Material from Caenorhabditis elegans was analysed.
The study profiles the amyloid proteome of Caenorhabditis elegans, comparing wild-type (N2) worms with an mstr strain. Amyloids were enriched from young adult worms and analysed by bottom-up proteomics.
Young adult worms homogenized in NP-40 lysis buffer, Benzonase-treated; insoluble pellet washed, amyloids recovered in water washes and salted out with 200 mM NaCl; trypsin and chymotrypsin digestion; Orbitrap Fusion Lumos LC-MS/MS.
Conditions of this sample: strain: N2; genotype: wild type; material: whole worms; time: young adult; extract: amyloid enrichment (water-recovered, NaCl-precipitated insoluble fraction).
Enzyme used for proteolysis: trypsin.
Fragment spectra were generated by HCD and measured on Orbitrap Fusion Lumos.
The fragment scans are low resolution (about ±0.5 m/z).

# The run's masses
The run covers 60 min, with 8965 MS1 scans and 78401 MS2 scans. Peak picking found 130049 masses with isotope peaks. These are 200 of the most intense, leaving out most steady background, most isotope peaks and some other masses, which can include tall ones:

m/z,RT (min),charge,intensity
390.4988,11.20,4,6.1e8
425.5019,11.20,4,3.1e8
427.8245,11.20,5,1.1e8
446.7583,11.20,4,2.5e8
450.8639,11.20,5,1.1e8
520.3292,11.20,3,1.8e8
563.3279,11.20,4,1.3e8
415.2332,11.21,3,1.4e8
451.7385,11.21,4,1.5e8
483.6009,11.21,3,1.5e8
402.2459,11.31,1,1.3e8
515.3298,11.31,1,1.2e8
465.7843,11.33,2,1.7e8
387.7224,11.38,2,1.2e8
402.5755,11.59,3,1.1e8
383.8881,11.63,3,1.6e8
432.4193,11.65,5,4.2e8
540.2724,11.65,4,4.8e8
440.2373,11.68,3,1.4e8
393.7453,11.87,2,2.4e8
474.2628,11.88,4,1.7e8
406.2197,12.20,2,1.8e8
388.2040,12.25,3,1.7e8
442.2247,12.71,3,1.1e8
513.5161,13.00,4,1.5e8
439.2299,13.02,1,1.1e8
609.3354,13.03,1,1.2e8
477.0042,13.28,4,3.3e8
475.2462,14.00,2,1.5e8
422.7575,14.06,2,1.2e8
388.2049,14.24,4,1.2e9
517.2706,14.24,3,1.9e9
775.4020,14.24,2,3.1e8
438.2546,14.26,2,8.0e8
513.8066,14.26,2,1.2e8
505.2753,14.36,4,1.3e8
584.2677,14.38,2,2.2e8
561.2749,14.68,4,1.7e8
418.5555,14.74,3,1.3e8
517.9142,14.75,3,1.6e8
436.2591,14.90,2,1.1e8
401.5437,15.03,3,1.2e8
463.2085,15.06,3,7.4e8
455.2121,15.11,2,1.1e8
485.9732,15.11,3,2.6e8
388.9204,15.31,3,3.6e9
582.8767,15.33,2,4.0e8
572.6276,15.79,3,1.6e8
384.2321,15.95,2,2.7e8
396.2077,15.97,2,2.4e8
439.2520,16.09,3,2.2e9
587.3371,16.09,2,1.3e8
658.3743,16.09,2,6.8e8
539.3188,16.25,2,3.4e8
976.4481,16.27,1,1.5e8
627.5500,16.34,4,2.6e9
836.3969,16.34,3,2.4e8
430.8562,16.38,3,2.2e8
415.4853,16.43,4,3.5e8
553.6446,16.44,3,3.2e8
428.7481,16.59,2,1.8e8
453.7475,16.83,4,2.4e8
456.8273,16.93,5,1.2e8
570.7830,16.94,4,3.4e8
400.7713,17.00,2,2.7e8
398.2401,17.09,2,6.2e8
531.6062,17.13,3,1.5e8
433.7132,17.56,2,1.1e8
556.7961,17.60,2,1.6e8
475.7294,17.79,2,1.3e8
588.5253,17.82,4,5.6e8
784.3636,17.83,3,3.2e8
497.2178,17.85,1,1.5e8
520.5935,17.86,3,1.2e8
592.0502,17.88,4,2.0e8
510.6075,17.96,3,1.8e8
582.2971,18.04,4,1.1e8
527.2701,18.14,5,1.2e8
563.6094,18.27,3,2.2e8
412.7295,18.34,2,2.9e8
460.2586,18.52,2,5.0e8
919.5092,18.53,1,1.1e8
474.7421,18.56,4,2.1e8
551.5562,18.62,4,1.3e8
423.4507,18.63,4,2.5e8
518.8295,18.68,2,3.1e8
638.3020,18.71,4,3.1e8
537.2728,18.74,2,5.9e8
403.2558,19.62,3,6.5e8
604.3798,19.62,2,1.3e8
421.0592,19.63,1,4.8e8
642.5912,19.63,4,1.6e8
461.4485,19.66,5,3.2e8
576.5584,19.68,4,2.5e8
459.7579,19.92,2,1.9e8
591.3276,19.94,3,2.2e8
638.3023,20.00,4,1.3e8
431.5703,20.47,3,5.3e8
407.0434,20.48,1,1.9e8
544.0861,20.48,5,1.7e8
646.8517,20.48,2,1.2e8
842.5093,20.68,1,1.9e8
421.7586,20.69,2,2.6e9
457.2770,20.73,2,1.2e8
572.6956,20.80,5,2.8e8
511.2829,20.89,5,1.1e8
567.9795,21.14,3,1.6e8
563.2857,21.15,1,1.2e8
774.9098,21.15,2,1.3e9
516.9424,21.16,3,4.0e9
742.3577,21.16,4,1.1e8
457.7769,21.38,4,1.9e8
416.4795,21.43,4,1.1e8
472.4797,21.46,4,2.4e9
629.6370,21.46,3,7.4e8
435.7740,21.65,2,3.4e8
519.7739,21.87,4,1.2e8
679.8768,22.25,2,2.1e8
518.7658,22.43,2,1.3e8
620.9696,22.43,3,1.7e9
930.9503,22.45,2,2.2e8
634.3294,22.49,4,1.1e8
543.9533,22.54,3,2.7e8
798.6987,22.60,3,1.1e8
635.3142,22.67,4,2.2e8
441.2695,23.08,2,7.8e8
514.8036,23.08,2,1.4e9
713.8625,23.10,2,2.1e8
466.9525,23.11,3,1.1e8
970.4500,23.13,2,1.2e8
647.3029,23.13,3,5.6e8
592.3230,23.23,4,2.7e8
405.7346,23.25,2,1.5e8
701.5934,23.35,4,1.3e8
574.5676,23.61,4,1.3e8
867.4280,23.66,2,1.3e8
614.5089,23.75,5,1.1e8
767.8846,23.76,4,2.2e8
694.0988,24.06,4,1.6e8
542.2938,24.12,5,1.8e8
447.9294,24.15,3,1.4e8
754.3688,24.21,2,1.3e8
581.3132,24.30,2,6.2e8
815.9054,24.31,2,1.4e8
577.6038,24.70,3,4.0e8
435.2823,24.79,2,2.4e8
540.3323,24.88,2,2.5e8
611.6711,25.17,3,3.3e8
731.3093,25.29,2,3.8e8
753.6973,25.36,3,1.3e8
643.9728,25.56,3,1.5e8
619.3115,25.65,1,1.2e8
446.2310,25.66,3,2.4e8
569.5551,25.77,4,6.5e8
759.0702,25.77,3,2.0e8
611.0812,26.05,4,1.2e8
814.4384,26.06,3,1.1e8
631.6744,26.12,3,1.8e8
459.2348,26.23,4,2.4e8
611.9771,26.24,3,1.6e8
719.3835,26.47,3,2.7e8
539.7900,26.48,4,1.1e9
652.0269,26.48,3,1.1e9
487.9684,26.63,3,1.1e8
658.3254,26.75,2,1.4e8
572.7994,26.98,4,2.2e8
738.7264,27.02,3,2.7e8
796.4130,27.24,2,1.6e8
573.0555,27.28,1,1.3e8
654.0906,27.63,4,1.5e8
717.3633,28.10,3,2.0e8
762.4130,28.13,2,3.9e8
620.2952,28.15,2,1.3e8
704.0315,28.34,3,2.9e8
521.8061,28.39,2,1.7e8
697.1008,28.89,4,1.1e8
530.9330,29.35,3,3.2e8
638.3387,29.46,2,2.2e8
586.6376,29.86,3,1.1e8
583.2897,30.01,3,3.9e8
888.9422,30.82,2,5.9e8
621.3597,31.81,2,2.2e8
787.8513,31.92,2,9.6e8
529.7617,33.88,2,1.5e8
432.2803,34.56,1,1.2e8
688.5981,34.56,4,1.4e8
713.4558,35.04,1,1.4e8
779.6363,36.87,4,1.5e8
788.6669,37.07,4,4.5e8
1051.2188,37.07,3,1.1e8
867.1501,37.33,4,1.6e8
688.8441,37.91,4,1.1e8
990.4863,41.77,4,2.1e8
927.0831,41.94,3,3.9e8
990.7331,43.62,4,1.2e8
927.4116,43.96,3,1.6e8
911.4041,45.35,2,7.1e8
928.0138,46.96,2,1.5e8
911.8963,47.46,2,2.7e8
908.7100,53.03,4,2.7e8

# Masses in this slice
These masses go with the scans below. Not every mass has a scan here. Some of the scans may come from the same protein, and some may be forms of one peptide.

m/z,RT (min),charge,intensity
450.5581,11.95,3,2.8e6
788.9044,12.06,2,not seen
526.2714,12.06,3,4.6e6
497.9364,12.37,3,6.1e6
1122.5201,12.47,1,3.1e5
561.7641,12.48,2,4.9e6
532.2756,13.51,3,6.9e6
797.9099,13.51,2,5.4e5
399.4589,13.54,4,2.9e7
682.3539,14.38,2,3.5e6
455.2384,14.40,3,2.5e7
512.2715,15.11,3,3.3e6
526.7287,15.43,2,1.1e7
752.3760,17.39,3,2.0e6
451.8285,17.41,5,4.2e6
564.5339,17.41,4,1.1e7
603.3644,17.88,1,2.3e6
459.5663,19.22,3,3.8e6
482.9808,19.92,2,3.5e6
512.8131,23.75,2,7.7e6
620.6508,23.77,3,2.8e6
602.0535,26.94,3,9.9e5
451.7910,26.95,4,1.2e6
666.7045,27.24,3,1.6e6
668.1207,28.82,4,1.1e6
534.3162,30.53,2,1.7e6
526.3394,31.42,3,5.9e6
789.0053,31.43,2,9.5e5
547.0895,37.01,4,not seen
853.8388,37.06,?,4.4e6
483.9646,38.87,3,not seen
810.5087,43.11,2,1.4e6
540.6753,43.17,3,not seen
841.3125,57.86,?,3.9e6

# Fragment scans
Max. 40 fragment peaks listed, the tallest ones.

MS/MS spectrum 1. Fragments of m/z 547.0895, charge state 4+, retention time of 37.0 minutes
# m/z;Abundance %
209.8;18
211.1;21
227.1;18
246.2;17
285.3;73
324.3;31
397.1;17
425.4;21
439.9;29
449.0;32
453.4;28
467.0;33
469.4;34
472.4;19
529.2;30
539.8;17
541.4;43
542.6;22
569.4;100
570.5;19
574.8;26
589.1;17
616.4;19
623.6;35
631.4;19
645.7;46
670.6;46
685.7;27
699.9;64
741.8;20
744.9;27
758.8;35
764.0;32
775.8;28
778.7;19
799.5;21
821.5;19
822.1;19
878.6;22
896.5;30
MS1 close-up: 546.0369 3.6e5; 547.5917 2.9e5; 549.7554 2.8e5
Top candidate: LGYFKVLGKGLLPETPLIVK [very likely, 90%]
Protein: Large ribosomal subunit protein uL15 (rpl-27a, Q9BKU5)
Identified fragments: 246.2 [y2]; 285.3 [y5 2+]; 439.9 [b8 2+]; 449.0 [y8 2+]; 472.4 [y4]; 539.8 [b15 3+]; 569.4 [y5]; 570.5 [y5 M+1]; 589.1 [b11 2+]; 645.7 [b12 2+]; 670.6 [y6]; 758.8 [b14 2+]; 799.5 [y7]; 821.5 [b7]; 878.6 [b8]; 896.5 [y8]

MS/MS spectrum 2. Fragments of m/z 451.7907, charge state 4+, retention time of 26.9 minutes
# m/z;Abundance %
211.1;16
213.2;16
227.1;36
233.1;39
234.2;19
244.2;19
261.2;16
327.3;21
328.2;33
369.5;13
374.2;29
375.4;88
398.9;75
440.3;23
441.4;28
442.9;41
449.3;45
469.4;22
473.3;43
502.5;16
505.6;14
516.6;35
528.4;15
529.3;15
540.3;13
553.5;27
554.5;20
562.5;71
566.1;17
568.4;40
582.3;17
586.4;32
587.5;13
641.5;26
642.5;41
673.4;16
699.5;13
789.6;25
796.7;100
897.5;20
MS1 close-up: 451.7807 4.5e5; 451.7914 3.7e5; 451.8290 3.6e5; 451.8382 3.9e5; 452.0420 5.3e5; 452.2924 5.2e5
Top candidate: VLGKGLLPETPLIVKAR [near certain, 99%]
Protein: Large ribosomal subunit protein uL15 (rpl-27a, Q9BKU5)
Identified fragments: 213.2 [b2]; 374.2 [y3]; 375.4 [y10 3+]; 398.9 [y7 2+]; 440.3 [y8-H2O 2+]; 449.3 [y8 2+]; 473.3 [y4]; 553.5 [b11 2+ or y10-H2O 2+]; 562.5 [y10 2+]; 568.4 [b6 or y5-H2O]; 586.4 [y5]; 587.5 [y5 M+1]; 699.5 [y6]; 796.7 [y15 2+ or y7]; 897.5 [y8]

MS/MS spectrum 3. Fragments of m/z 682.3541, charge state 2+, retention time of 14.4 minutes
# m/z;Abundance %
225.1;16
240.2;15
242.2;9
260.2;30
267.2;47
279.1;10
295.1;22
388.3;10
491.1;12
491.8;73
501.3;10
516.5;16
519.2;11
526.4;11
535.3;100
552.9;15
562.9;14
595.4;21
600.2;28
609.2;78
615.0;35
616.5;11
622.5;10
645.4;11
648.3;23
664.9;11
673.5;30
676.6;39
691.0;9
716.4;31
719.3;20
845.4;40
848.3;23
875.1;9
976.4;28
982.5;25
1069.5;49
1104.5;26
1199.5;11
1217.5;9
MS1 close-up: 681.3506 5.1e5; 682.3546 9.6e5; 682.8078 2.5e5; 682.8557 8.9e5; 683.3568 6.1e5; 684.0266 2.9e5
Top candidate: FFSHEAEQKIK [near certain, 99%]
Protein: Large ribosomal subunit protein uL15 (rpl-27a, Q9BKU5)
Identified fragments: 242.2 [y2-H2O]; 260.2 [y2]; 267.2 [a2]; 295.1 [b2]; 388.3 [y3]; 491.1 [a4]; 491.8 [y8 2+]; 501.3 [b4-H2O]; 516.5 [y4]; 519.2 [b4]; 526.4 [y9-H2O 2+]; 535.3 [y9 2+]; 552.9 [b9 2+]; 609.2 [y10 2+ or b10 2+]; 645.4 [y5]; 648.3 [b5]; 673.5 [parent-H2O 2+]; 716.4 [y6]; 719.3 [b6]; 845.4 [y7]; 848.3 [b7]; 976.4 [b8]; 982.5 [y8]; 1069.5 [y9]; 1104.5 [b9]; 1199.5 [b10-H2O]; 1217.5 [b10]

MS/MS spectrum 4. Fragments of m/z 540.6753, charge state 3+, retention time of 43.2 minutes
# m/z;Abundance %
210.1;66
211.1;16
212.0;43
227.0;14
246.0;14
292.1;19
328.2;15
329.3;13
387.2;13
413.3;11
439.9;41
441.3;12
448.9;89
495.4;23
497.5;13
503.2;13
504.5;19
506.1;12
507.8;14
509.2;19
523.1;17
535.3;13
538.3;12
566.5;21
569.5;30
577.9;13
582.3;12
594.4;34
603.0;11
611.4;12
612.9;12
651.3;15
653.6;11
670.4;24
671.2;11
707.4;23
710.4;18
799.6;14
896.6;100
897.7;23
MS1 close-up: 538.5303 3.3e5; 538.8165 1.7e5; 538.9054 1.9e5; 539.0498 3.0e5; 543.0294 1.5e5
Against scan 1, this peptide measures about 565.32 Da lighter. The peaks in common include scan 1's y2, y5, y6, y7, y8 and y8 2+.
Top candidate: VLGK[Carbamyl]GLLPETPLIVK [very likely, 85%]
Protein: Large ribosomal subunit protein uL15 (rpl-27a, Q9BKU5)
Identified fragments: 246.0 [y2]; 413.3 [a4]; 439.9 [y8-H2O 2+]; 441.3 [b4]; 448.9 [y8 2+]; 507.8 [y14 3+]; 569.5 [y5]; 594.4 [b6-NH3]; 611.4 [b6]; 670.4 [y6]; 671.2 [y6 M+1]; 799.6 [y7]; 896.6 [y8]; 897.7 [y8 M+1]

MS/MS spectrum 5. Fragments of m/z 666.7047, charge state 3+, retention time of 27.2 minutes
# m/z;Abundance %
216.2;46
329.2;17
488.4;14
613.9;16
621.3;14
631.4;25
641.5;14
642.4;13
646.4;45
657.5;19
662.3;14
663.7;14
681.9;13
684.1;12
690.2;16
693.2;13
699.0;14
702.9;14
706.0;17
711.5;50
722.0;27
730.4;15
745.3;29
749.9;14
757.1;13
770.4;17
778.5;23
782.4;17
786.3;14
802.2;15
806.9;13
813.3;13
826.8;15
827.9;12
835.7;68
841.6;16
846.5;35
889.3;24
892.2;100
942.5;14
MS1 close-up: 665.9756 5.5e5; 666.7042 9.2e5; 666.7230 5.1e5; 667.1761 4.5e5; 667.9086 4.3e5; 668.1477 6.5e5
Top candidate: SQLNIERTPITVSAAELR [near certain, 99%]
Protein: G protein gamma domain-containing protein (gpc-2, G5ECT6)
Identified fragments: 216.2 [b2]; 329.2 [b3]; 488.4 [y4]; 646.4 [y6]; 657.5 [y12 2+]; 711.5 [b13-H2O 2+]; 722.0 [y13 2+]; 745.3 [y7]; 778.5 [y14 2+]; 835.7 [y15 2+]; 841.6 [b7]; 846.5 [y8]; 892.2 [y16 2+]; 942.5 [b8]

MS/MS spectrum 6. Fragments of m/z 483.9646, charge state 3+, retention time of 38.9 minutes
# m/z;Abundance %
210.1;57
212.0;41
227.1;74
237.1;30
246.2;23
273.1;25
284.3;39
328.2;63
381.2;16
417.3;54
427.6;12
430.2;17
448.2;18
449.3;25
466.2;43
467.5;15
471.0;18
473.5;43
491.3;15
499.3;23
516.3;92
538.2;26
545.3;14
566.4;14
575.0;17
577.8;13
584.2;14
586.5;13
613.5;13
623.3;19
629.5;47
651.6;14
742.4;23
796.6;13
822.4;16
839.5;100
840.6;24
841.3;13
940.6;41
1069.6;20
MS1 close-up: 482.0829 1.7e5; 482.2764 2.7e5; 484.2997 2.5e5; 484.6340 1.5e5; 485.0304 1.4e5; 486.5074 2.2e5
Top candidate: GLLPETPLIVK[Carbamyl]AR [very likely, 85%]
Protein: Large ribosomal subunit protein uL15 (rpl-27a, Q9BKU5)
Identified fragments: 246.2 [y2]; 284.3 [b3]; 381.2 [b4]; 417.3 [y3]; 427.6 [y11 3+]; 471.0 [y8 2+]; 499.3 [y4-NH3]; 516.3 [y4]; 575.0 [y10-H2O 2+]; 584.2 [y10 2+]; 629.5 [y5]; 742.4 [y6]; 839.5 [y7]; 840.6 [y7 M+1]; 940.6 [y8]; 1069.6 [y9]

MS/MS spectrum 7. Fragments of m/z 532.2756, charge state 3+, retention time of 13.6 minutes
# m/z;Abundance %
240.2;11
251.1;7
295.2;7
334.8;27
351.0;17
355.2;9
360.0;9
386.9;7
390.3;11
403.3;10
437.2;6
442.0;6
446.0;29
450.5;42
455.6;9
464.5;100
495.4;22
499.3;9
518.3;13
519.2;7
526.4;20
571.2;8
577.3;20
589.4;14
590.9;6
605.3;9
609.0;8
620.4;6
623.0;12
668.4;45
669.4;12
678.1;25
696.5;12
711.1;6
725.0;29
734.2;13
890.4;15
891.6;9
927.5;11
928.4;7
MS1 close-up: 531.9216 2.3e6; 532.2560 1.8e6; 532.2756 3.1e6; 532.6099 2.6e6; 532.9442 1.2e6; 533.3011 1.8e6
Top candidate: INRDKYHPGYFGK [near certain, 99%]
Protein: Large ribosomal subunit protein uL15 (rpl-27a, Q9BKU5)
Identified fragments: 334.8 [y6 2+]; 351.0 [y3]; 386.9 [b6-H2O 2+]; 403.3 [y7 2+]; 464.5 [b7 2+]; 499.3 [b4]; 526.4 [parent-H2O 3+]; 571.2 [y5]; 623.0 [b10 2+]; 668.4 [y6]; 669.4 [y6 M+1]; 696.5 [b11 2+]; 725.0 [b12 2+]; 927.5 [b7]; 928.4 [b7 M+1]

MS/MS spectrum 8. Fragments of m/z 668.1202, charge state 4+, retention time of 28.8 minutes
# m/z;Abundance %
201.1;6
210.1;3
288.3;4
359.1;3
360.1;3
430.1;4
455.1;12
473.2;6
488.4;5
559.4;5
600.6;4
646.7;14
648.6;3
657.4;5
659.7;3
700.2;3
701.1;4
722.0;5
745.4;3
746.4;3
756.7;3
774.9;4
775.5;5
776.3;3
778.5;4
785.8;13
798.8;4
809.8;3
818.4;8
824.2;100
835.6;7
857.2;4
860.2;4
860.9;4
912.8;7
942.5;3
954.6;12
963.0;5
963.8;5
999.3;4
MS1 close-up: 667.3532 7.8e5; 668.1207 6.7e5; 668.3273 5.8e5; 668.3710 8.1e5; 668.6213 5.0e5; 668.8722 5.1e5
Compared with scan 5, the neutral mass is about 671.36 Da heavier. Shared peaks include that scan's y4, y6, y7, y12 2+, y13 2+, y14 2+ and y15 2+.
Top candidate: TVDSLRSQLNIERTPITVSAAELR [near certain, 99%]
Protein: G protein gamma domain-containing protein (gpc-2, G5ECT6)
Identified fragments: 201.1 [b2]; 488.4 [y4]; 559.4 [y5]; 646.7 [y6]; 657.4 [y12 2+]; 722.0 [y13 2+]; 745.4 [y7]; 778.5 [y14 2+]; 785.8 [y21 3+]; 824.2 [y22 3+]; 835.6 [y15 2+]; 912.8 [b16 2+]; 942.5 [y9-NH3]; 963.0 [b17 2+]

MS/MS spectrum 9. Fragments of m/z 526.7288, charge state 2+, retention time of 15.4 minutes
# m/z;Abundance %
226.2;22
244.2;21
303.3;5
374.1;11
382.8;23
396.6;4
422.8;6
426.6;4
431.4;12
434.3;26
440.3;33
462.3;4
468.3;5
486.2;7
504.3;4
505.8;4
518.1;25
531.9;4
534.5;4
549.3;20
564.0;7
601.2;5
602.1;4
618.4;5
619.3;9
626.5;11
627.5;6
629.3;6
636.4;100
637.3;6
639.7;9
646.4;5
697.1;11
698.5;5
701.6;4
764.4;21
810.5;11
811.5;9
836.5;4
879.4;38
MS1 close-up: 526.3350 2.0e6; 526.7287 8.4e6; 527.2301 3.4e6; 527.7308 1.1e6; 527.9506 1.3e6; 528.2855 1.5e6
Top candidate: [Acetyl]-MDKSDMQR [near certain, 99%]
Protein: G protein gamma domain-containing protein (gpc-2, G5ECT6)
Identified fragments: 303.3 [y2]; 382.8 [y6 2+]; 431.4 [y7-H2O 2+ or b7-NH3 2+]; 434.3 [y3]; 440.3 [y7 2+]; 486.2 [b4-H2O]; 504.3 [b4]; 518.1 [parent-H2O 2+]; 549.3 [y4]; 601.2 [b5-H2O]; 618.4 [y5-H2O]; 619.3 [b5]; 636.4 [y5]; 637.3 [y5 M+1]; 764.4 [y6]; 879.4 [y7]

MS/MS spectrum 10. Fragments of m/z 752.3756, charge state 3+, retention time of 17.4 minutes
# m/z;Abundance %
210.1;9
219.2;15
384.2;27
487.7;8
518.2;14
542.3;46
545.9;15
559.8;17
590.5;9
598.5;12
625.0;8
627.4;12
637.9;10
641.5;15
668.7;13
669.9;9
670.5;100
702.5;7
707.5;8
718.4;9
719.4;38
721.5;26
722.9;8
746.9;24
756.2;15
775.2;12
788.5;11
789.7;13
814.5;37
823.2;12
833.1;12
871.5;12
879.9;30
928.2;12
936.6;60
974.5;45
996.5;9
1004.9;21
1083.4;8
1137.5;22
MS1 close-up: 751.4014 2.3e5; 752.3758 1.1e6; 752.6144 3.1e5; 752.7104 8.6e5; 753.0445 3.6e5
Top candidate: VFHLNKNQHYC[Carbamidomethyl]PTVNVER [very likely, 90%]
Protein: Large ribosomal subunit protein uL15 (rpl-27a, Q9BKU5)
Identified fragments: 219.2 [a2]; 384.2 [b3]; 487.7 [y8 2+]; 559.8 [b9 2+]; 625.0 [y15 3+]; 637.9 [y10 2+]; 641.5 [b10 2+]; 670.5 [y16 3+]; 719.4 [y17 3+]; 721.5 [b11 2+]; 814.5 [y7]; 823.2 [y13 2+]; 879.9 [y14 2+]; 936.6 [y15 2+]; 974.5 [y8]; 1004.9 [y16 2+]; 1137.5 [y9]

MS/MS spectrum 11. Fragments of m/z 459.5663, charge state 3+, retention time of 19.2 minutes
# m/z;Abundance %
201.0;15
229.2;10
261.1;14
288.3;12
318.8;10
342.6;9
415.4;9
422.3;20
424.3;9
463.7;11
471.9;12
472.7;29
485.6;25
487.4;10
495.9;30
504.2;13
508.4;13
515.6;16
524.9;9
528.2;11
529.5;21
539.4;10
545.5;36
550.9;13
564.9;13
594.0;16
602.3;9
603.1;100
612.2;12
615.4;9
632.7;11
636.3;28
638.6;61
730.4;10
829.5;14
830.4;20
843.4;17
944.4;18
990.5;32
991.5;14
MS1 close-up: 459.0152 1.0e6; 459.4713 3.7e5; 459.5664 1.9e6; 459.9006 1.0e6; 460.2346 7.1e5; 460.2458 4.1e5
Top candidate: ATGGK[Carbamyl]SPVIDC[Carbamidomethyl]TK [likely, 65%]; or ATGGKSPVIDC[Carbamidomethyl]TK[Carbamyl] [long shot, 10%]
Protein: Large ribosomal subunit protein uL15 (rpl-27a, Q9BKU5), if the peptide is right
Identified fragments, assuming the first: 318.8 [y5 2+]; 485.6 [b10 2+]; 545.5 [b6 or y9 2+]; 594.0 [y11-H2O 2+]; 603.1 [y11 2+]; 636.3 [y5]

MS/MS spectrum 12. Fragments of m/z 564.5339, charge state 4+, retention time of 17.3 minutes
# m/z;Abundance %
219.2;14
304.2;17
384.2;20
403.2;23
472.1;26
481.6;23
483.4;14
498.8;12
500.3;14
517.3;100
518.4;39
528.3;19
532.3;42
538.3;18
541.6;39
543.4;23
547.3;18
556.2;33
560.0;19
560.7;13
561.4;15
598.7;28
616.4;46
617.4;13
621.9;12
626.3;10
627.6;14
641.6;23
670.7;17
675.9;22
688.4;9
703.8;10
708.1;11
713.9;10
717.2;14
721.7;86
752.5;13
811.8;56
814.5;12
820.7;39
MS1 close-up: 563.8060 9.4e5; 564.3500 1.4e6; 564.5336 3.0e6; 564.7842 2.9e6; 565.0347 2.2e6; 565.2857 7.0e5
The same neutral mass as scan 10, at another charge and at about the same time. Recurring here: scan 10's b3, b10 2+, b11 2+, y7 and y16 3+.
Top candidate: VFHLNKNQHYC[Carbamidomethyl]PTVNVER [near certain, 99%]
Protein: Large ribosomal subunit protein uL15 (rpl-27a, Q9BKU5)
Identified fragments: 219.2 [a2]; 304.2 [y2]; 384.2 [b3]; 403.2 [y3]; 517.3 [y4]; 518.4 [y4 M+1]; 616.4 [y5]; 617.4 [y5 M+1]; 641.6 [b10 2+]; 670.7 [y16 3+]; 721.7 [b11 2+]; 814.5 [y7]; 820.7 [b13 2+]

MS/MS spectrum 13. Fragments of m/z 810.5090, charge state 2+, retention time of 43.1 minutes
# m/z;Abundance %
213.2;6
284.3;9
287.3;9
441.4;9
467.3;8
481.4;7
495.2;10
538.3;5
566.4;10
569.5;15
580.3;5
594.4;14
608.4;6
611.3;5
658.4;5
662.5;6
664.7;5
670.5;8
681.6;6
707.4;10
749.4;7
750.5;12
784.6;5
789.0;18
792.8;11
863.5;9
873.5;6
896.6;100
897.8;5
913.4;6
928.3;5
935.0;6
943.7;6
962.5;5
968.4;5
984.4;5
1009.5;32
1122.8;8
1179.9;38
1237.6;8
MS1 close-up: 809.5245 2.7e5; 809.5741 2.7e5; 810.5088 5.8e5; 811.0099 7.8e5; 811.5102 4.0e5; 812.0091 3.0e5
The same neutral mass as scan 4, at another charge and at about the same time. Shared peaks include scan 4's b4, b6, y5, y6 and y8.
Top candidate: VLGK[Carbamyl]GLLPETPLIVK [very likely, 90%]
Protein: Large ribosomal subunit protein uL15 (rpl-27a, Q9BKU5)
Identified fragments: 213.2 [b2]; 441.4 [b4]; 481.4 [b5-NH3]; 569.5 [y5]; 594.4 [b6-NH3]; 611.3 [b6]; 670.5 [y6]; 707.4 [b7-NH3]; 896.6 [y8]; 897.8 [y8 M+1]; 1009.5 [y9]; 1122.8 [y10]; 1179.9 [y11]

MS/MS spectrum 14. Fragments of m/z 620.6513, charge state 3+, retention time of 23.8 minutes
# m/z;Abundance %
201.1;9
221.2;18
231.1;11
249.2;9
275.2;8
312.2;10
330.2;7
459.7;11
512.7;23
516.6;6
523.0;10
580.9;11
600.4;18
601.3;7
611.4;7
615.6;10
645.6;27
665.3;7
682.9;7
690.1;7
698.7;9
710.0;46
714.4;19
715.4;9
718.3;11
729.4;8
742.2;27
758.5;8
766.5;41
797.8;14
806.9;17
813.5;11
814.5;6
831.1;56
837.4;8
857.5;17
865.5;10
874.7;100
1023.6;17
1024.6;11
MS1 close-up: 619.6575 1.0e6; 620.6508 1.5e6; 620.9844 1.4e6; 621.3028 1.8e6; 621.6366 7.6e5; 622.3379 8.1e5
Top candidate: FTESQEDPLVNPIDKK [near certain, 99%]
Protein: G protein gamma domain-containing protein (gpc-2, G5ECT6)
Identified fragments: 221.2 [a2]; 231.1 [b2-H2O]; 249.2 [b2]; 275.2 [y2]; 512.7 [y9 2+]; 600.4 [y5]; 601.3 [y5 M+1]; 698.7 [y12 2+]; 714.4 [y6]; 715.4 [y6 M+1]; 742.2 [y13 2+]; 813.5 [y7]; 814.5 [y7 M+1]; 837.4 [b7]; 1023.6 [y9]; 1024.6 [y9 M+1]

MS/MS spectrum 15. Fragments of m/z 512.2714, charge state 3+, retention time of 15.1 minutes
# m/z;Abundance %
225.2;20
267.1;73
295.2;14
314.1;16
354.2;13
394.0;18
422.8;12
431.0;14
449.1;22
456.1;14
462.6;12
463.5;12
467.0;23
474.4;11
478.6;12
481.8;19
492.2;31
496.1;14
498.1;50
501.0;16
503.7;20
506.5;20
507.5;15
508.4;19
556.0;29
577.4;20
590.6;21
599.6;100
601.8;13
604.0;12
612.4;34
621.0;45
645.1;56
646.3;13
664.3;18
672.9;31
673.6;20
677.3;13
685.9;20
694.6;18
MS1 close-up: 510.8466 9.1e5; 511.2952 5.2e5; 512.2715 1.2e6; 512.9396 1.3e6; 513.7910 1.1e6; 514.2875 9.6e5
Top candidate: no confident match

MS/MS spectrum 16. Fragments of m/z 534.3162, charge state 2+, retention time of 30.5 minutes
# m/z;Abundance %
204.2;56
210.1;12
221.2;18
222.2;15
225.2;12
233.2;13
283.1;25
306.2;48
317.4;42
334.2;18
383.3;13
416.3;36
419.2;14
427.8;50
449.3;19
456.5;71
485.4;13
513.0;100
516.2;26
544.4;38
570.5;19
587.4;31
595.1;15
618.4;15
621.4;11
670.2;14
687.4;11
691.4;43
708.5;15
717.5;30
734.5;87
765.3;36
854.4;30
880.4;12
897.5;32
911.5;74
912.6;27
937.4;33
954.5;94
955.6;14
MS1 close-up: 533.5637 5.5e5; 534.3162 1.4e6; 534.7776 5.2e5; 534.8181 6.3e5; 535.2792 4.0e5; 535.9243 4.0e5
Top candidate: LGYFK[Carbamyl]VLGK [very likely, 85%]
Protein: Large ribosomal subunit protein uL15 (rpl-27a, Q9BKU5)
Identified fragments: 204.2 [y2]; 306.2 [a3]; 317.4 [y3]; 334.2 [b3]; 416.3 [y4]; 449.3 [y7 2+]; 587.4 [y5]; 717.5 [y6-NH3]; 734.5 [y6]; 897.5 [y7]; 954.5 [y8]; 955.6 [y8 M+1]

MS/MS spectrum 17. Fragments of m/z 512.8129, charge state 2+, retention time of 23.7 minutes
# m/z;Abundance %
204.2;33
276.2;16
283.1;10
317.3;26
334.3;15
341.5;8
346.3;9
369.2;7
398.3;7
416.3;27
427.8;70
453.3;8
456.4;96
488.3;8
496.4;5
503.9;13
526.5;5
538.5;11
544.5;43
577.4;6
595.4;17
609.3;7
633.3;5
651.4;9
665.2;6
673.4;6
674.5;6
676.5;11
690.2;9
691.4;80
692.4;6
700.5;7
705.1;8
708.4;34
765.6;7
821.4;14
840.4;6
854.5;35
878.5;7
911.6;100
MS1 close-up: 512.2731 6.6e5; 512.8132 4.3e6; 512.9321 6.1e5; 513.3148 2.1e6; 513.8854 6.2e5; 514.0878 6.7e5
Against scan 16, this peptide measures about 43.01 Da lighter. Recurring here: that scan's b3, y2, y3 and y4. Moved by the same mass, divided by the ion's charge: that scan's y5 to 544.5, y6 to 691.4, y7 to 854.5, y7 2+ to 427.8, y8 to 911.6.
Top candidate: LGYFKVLGK [near certain, 99%]
Protein: Large ribosomal subunit protein uL15 (rpl-27a, Q9BKU5)
Identified fragments: 204.2 [y2]; 317.3 [y3]; 334.3 [b3]; 346.3 [y6 2+]; 398.3 [y4-H2O]; 416.3 [y4]; 427.8 [y7 2+]; 453.3 [a4]; 456.4 [y8 2+]; 503.9 [parent-H2O 2+]; 526.5 [y5-H2O]; 544.5 [y5]; 609.3 [b5]; 673.4 [y6-H2O]; 674.5 [y6-NH3]; 691.4 [y6]; 692.4 [y6 M+1]; 708.4 [b6]; 821.4 [b7]; 854.5 [y7]; 878.5 [b8]; 911.6 [y8]

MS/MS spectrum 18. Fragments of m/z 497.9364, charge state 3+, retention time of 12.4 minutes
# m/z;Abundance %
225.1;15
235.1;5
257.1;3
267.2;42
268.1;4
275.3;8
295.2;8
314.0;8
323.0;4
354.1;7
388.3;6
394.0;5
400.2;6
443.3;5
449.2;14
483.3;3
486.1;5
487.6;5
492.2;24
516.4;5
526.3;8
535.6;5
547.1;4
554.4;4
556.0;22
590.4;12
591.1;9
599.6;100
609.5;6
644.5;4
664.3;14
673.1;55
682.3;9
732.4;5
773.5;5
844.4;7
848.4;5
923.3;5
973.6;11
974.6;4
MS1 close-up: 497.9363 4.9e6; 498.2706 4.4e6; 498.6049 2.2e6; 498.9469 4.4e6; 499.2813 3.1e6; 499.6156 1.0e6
Compared with scan 3, this peptide measures about 128.09 Da heavier. The peaks in common include scan 3's b2 and b7. Shifted by that mass: that scan's y2 to 388.3 (y3 here), y3 to 516.4 (y4 here), y4 to 644.5 (y5 here), y5 to 773.5 (y6 here), y6 to 844.4 (y7 here).
Top candidate: FFSHEAEQKIKK [near certain, 99%]
Protein: Large ribosomal subunit protein uL15 (rpl-27a, Q9BKU5)
Identified fragments: 257.1 [y2-H2O]; 267.2 [a2]; 275.3 [y2]; 295.2 [b2]; 354.1 [a3]; 388.3 [y3]; 449.2 [y11 3+ or b11 3+]; 492.2 [parent-H2O 3+]; 516.4 [y4]; 556.0 [y9 2+]; 590.4 [y10-H2O 2+]; 599.6 [y10 2+]; 609.5 [b10 2+]; 644.5 [y5]; 673.1 [y11 2+]; 773.5 [y6]; 844.4 [y7]; 848.4 [b7]; 973.6 [y8]; 974.6 [y8 M+1]

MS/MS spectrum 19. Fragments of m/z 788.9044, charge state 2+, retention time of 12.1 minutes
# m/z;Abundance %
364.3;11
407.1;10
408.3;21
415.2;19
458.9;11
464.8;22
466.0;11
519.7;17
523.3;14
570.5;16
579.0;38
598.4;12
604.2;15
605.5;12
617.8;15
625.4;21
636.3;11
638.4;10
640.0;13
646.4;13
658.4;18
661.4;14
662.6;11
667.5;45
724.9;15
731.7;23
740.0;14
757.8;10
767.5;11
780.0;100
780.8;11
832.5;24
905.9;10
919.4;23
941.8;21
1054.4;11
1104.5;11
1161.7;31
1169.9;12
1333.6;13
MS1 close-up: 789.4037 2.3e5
Top candidate: DKATGGKSPVIDC[Carbamidomethyl]TK [near certain, 99%]
Protein: Large ribosomal subunit protein uL15 (rpl-27a, Q9BKU5)
Identified fragments: 408.3 [y3]; 523.3 [y4]; 636.3 [y5]; 658.4 [b7]; 667.5 [y13 2+]; 731.7 [y14 2+]; 780.0 [parent-H2O 2+]; 832.5 [y7]; 1104.5 [y10]; 1161.7 [y11]; 1333.6 [y13]

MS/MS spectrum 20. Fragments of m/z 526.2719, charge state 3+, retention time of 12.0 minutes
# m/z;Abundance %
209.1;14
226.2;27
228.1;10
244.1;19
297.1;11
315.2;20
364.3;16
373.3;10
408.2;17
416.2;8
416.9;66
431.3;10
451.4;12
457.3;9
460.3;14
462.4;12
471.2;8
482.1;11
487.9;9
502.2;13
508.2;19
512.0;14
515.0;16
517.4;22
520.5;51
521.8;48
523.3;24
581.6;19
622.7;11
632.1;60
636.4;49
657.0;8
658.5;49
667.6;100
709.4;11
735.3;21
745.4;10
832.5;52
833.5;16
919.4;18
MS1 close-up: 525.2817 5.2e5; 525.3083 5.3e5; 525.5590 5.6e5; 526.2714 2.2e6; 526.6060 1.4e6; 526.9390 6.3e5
Same neutral mass as scan 19, in a different charge state and at about the same time. The peaks in common include that scan's y3, y4, y5, y7 and y13 2+.
Top candidate: DKATGGKSPVIDC[Carbamidomethyl]TK [near certain, 99%]
Protein: Large ribosomal subunit protein uL15 (rpl-27a, Q9BKU5)
Identified fragments: 226.2 [b2-H2O]; 244.1 [b2]; 297.1 [b3-H2O]; 315.2 [b3]; 364.3 [b8-H2O 2+]; 373.3 [b8 2+]; 408.2 [y3]; 416.2 [b4]; 416.9 [y7 2+]; 451.4 [y8-H2O 2+]; 460.3 [y8 2+]; 462.4 [b10-H2O 2+]; 471.2 [b10 2+]; 520.5 [parent-H2O 3+]; 523.3 [y4]; 581.6 [y11 2+]; 632.1 [y12 2+]; 636.4 [y5]; 658.5 [b7 or y13-H2O 2+]; 667.6 [y13 2+]; 735.3 [y6]; 745.4 [b8]; 832.5 [y7]; 833.5 [y7 M+1]; 919.4 [y8]

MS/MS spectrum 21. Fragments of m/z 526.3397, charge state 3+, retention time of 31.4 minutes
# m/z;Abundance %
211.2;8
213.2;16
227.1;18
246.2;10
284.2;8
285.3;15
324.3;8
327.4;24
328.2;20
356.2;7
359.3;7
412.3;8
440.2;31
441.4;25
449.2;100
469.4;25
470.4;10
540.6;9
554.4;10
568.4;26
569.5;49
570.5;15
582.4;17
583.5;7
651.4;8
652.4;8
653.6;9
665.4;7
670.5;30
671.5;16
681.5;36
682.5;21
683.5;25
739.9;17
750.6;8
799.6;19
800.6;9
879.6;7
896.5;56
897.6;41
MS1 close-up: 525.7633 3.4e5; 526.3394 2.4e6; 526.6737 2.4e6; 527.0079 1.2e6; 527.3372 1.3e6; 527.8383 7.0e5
Compared with scan 13, this peptide measures about 43.01 Da lighter. Shared peaks include that scan's b2, y5, y6 and y8. Shifted by that mass: that scan's b6 to 568.4.
Top candidate: VLGKGLLPETPLIVK [near certain, 99%]
Protein: Large ribosomal subunit protein uL15 (rpl-27a, Q9BKU5)
Identified fragments: 213.2 [b2]; 246.2 [y2]; 359.3 [y3]; 449.2 [y8 2+]; 568.4 [b6]; 569.5 [y5]; 570.5 [y5 M+1]; 653.6 [y6-NH3 or a7]; 670.5 [y6]; 671.5 [y6 M+1]; 681.5 [b7]; 682.5 [b7 M+1]; 739.9 [y14 2+]; 750.6 [a8]; 799.6 [y7]; 800.6 [y7 M+1]; 896.5 [y8]; 897.6 [y8 M+1]

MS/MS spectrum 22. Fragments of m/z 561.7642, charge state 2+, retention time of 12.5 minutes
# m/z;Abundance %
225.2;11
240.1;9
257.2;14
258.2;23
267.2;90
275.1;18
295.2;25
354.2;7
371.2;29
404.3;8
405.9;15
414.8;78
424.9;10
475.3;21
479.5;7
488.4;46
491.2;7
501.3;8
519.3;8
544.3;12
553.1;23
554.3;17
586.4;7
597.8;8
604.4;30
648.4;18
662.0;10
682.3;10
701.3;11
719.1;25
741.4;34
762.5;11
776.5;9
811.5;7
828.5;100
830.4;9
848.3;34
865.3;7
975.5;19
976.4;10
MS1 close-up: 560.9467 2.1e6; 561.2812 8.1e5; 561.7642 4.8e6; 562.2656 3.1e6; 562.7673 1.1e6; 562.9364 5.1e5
Relative to scan 3, the neutral mass is about 241.18 Da lighter. The peaks in common include that scan's b2, b4, b5 and b7. Moved by the same mass: that scan's y4 to 275.1 (y2 here), y5 to 404.3 (y3 here), y6 to 475.3 (y4 here), y7 to 604.4 (y5 here), y8 to 741.4 (y6 here).
Top candidate: FFSHEAEQK [near certain, 99%]
Protein: Large ribosomal subunit protein uL15 (rpl-27a, Q9BKU5)
Identified fragments: 257.2 [y2-H2O]; 258.2 [y2-NH3]; 267.2 [a2]; 275.1 [y2]; 295.2 [b2]; 354.2 [a3]; 371.2 [y6 2+]; 404.3 [y3]; 405.9 [y7-H2O 2+]; 414.8 [y7 2+]; 424.9 [b7 2+]; 475.3 [y4]; 479.5 [y8-H2O 2+]; 488.4 [y8 2+]; 491.2 [a4]; 501.3 [b4-H2O]; 519.3 [b4]; 553.1 [parent-H2O 2+]; 586.4 [y5-H2O]; 604.4 [y5]; 648.4 [b5]; 701.3 [b6-H2O]; 741.4 [y6]; 828.5 [y7]; 830.4 [b7-H2O]; 848.3 [b7]; 975.5 [y8]

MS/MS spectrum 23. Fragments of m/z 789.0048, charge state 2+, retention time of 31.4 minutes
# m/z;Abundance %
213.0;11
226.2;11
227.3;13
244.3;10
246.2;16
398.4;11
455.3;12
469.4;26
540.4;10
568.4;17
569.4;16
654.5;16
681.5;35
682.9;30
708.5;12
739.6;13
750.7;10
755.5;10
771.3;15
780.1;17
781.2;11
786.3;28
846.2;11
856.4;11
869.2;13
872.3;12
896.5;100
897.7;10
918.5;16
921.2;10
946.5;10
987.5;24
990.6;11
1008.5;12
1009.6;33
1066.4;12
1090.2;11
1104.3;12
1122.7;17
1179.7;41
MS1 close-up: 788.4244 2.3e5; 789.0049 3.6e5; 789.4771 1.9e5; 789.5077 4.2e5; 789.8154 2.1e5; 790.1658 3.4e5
Same neutral mass as scan 21, in a different charge state and at about the same time. Shared peaks include that scan's b2, b6, b7, y2, y5, y8 and y14 2+.
Top candidate: VLGKGLLPETPLIVK [near certain, 99%]
Protein: Large ribosomal subunit protein uL15 (rpl-27a, Q9BKU5)
Identified fragments: 213.0 [b2]; 246.2 [y2]; 398.4 [b4]; 455.3 [b5 or y4-NH3]; 540.4 [a6]; 568.4 [b6]; 569.4 [y5]; 654.5 [y12 2+]; 681.5 [b7]; 682.9 [y13 2+]; 739.6 [y14 2+]; 780.1 [parent-H2O 2+]; 896.5 [y8]; 897.7 [y8 M+1]; 990.6 [b10-H2O]; 1008.5 [b10]; 1009.6 [y9]; 1122.7 [y10]; 1179.7 [y11]

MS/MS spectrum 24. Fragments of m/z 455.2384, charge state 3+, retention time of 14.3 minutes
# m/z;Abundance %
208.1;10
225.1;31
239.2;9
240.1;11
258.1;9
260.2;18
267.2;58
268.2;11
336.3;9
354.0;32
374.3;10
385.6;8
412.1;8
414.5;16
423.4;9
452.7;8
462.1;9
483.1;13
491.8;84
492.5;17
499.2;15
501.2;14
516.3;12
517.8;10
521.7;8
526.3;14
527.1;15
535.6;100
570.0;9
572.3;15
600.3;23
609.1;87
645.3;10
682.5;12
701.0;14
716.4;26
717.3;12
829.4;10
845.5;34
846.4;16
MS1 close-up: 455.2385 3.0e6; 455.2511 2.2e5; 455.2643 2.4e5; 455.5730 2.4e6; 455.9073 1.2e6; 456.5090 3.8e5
Same neutral mass as scan 3, in a different charge state and at about the same time. Shared peaks include scan 3's y2, y4, y5, y6, y7, y8 2+ and y9 2+.
Top candidate: FFSHEAEQKIK [near certain, 99%]
Protein: Large ribosomal subunit protein uL15 (rpl-27a, Q9BKU5)
Identified fragments: 260.2 [y2]; 267.2 [a2]; 354.0 [a3]; 423.4 [y7 2+]; 491.8 [y8 2+]; 499.2 [y4-NH3]; 501.2 [b4-H2O]; 516.3 [y4]; 535.6 [y9 2+]; 609.1 [y10 2+]; 645.3 [y5]; 716.4 [y6]; 717.3 [y6 M+1]; 845.5 [y7]; 846.4 [y7 M+1]

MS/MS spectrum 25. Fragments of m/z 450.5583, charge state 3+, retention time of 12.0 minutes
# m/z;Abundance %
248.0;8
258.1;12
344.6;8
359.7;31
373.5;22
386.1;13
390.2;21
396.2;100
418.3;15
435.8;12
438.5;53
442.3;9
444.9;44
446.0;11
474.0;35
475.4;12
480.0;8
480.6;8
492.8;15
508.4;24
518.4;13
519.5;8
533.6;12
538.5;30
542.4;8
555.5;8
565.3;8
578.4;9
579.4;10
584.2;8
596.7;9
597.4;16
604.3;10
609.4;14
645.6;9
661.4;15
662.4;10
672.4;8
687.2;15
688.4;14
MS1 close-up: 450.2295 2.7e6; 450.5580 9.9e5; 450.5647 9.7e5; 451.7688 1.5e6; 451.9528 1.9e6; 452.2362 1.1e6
Relative to scan 22, the neutral mass is about 227.14 Da heavier. The peaks in common include that scan's y4 and y5. Moved by the same mass, divided by the ion's charge: scan 22's b7 2+ to 538.5 (b9 2+ here).
Top candidate: ARFFSHEAEQK [very likely, 95%]
Protein: Large ribosomal subunit protein uL15 (rpl-27a, Q9BKU5)
Identified fragments: 248.0 [y6 3+]; 258.1 [y2-NH3]; 438.5 [b7 2+]; 444.9 [parent-H2O 3+]; 474.0 [b8 2+]; 475.4 [y4]; 538.5 [b9 2+]; 604.3 [y5]; 609.4 [b5]

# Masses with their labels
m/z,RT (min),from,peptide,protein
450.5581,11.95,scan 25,ARFFSHEAEQK,rpl-27a
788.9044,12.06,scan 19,DKATGGKSPVIDC[Carbamidomethyl]TK,rpl-27a
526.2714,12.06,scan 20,DKATGGKSPVIDC[Carbamidomethyl]TK,rpl-27a
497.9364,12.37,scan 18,FFSHEAEQKIKK,rpl-27a
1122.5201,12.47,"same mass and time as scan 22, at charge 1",FFSHEAEQK,rpl-27a
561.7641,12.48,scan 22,FFSHEAEQK,rpl-27a
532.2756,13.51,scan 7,INRDKYHPGYFGK,rpl-27a
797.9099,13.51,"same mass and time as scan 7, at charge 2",INRDKYHPGYFGK,rpl-27a
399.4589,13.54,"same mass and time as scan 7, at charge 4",INRDKYHPGYFGK,rpl-27a
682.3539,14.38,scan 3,FFSHEAEQKIK,rpl-27a
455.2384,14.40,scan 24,FFSHEAEQKIK,rpl-27a
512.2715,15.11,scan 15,not assigned,-
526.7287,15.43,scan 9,[Acetyl]-MDKSDMQR,gpc-2
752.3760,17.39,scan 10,VFHLNKNQHYC[Carbamidomethyl]PTVNVER,rpl-27a
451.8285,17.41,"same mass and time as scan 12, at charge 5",VFHLNKNQHYC[Carbamidomethyl]PTVNVER,rpl-27a
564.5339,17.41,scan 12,VFHLNKNQHYC[Carbamidomethyl]PTVNVER,rpl-27a
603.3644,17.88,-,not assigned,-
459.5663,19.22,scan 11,ATGGK[Carbamyl]SPVIDC[Carbamidomethyl]TK (uncertain),"rpl-27a, if the peptide is right"
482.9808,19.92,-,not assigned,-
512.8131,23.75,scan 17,LGYFKVLGK,rpl-27a
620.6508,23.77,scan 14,FTESQEDPLVNPIDKK,gpc-2
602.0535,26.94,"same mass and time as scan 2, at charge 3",VLGKGLLPETPLIVKAR,rpl-27a
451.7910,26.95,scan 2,VLGKGLLPETPLIVKAR,rpl-27a
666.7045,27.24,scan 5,SQLNIERTPITVSAAELR,gpc-2
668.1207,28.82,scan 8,TVDSLRSQLNIERTPITVSAAELR,gpc-2
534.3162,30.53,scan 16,LGYFK[Carbamyl]VLGK,rpl-27a
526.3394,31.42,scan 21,VLGKGLLPETPLIVK,rpl-27a
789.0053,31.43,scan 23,VLGKGLLPETPLIVK,rpl-27a
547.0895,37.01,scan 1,LGYFKVLGKGLLPETPLIVK,rpl-27a
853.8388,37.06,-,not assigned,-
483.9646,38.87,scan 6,GLLPETPLIVK[Carbamyl]AR,rpl-27a
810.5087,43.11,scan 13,VLGK[Carbamyl]GLLPETPLIVK,rpl-27a
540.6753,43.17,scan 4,VLGK[Carbamyl]GLLPETPLIVK,rpl-27a
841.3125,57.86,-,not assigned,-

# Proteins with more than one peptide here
- Scans 1, 2, 3, 4, 6, 7, 10, 12, 13, 16, 17, 18, 19, 20, 21, 22, 23, 24 and 25: 12 peptides of Large ribosomal subunit protein uL15 (rpl-27a, Q9BKU5). These scans cover residues 43-55, 60-77 and 88-136 of its 145 residues. Scan 11 may belong here too.
- Scans 5, 8, 9 and 14: 4 peptides of G protein gamma domain-containing protein (gpc-2, G5ECT6). These scans cover residues 1-32 and 34-49 of its 62 residues.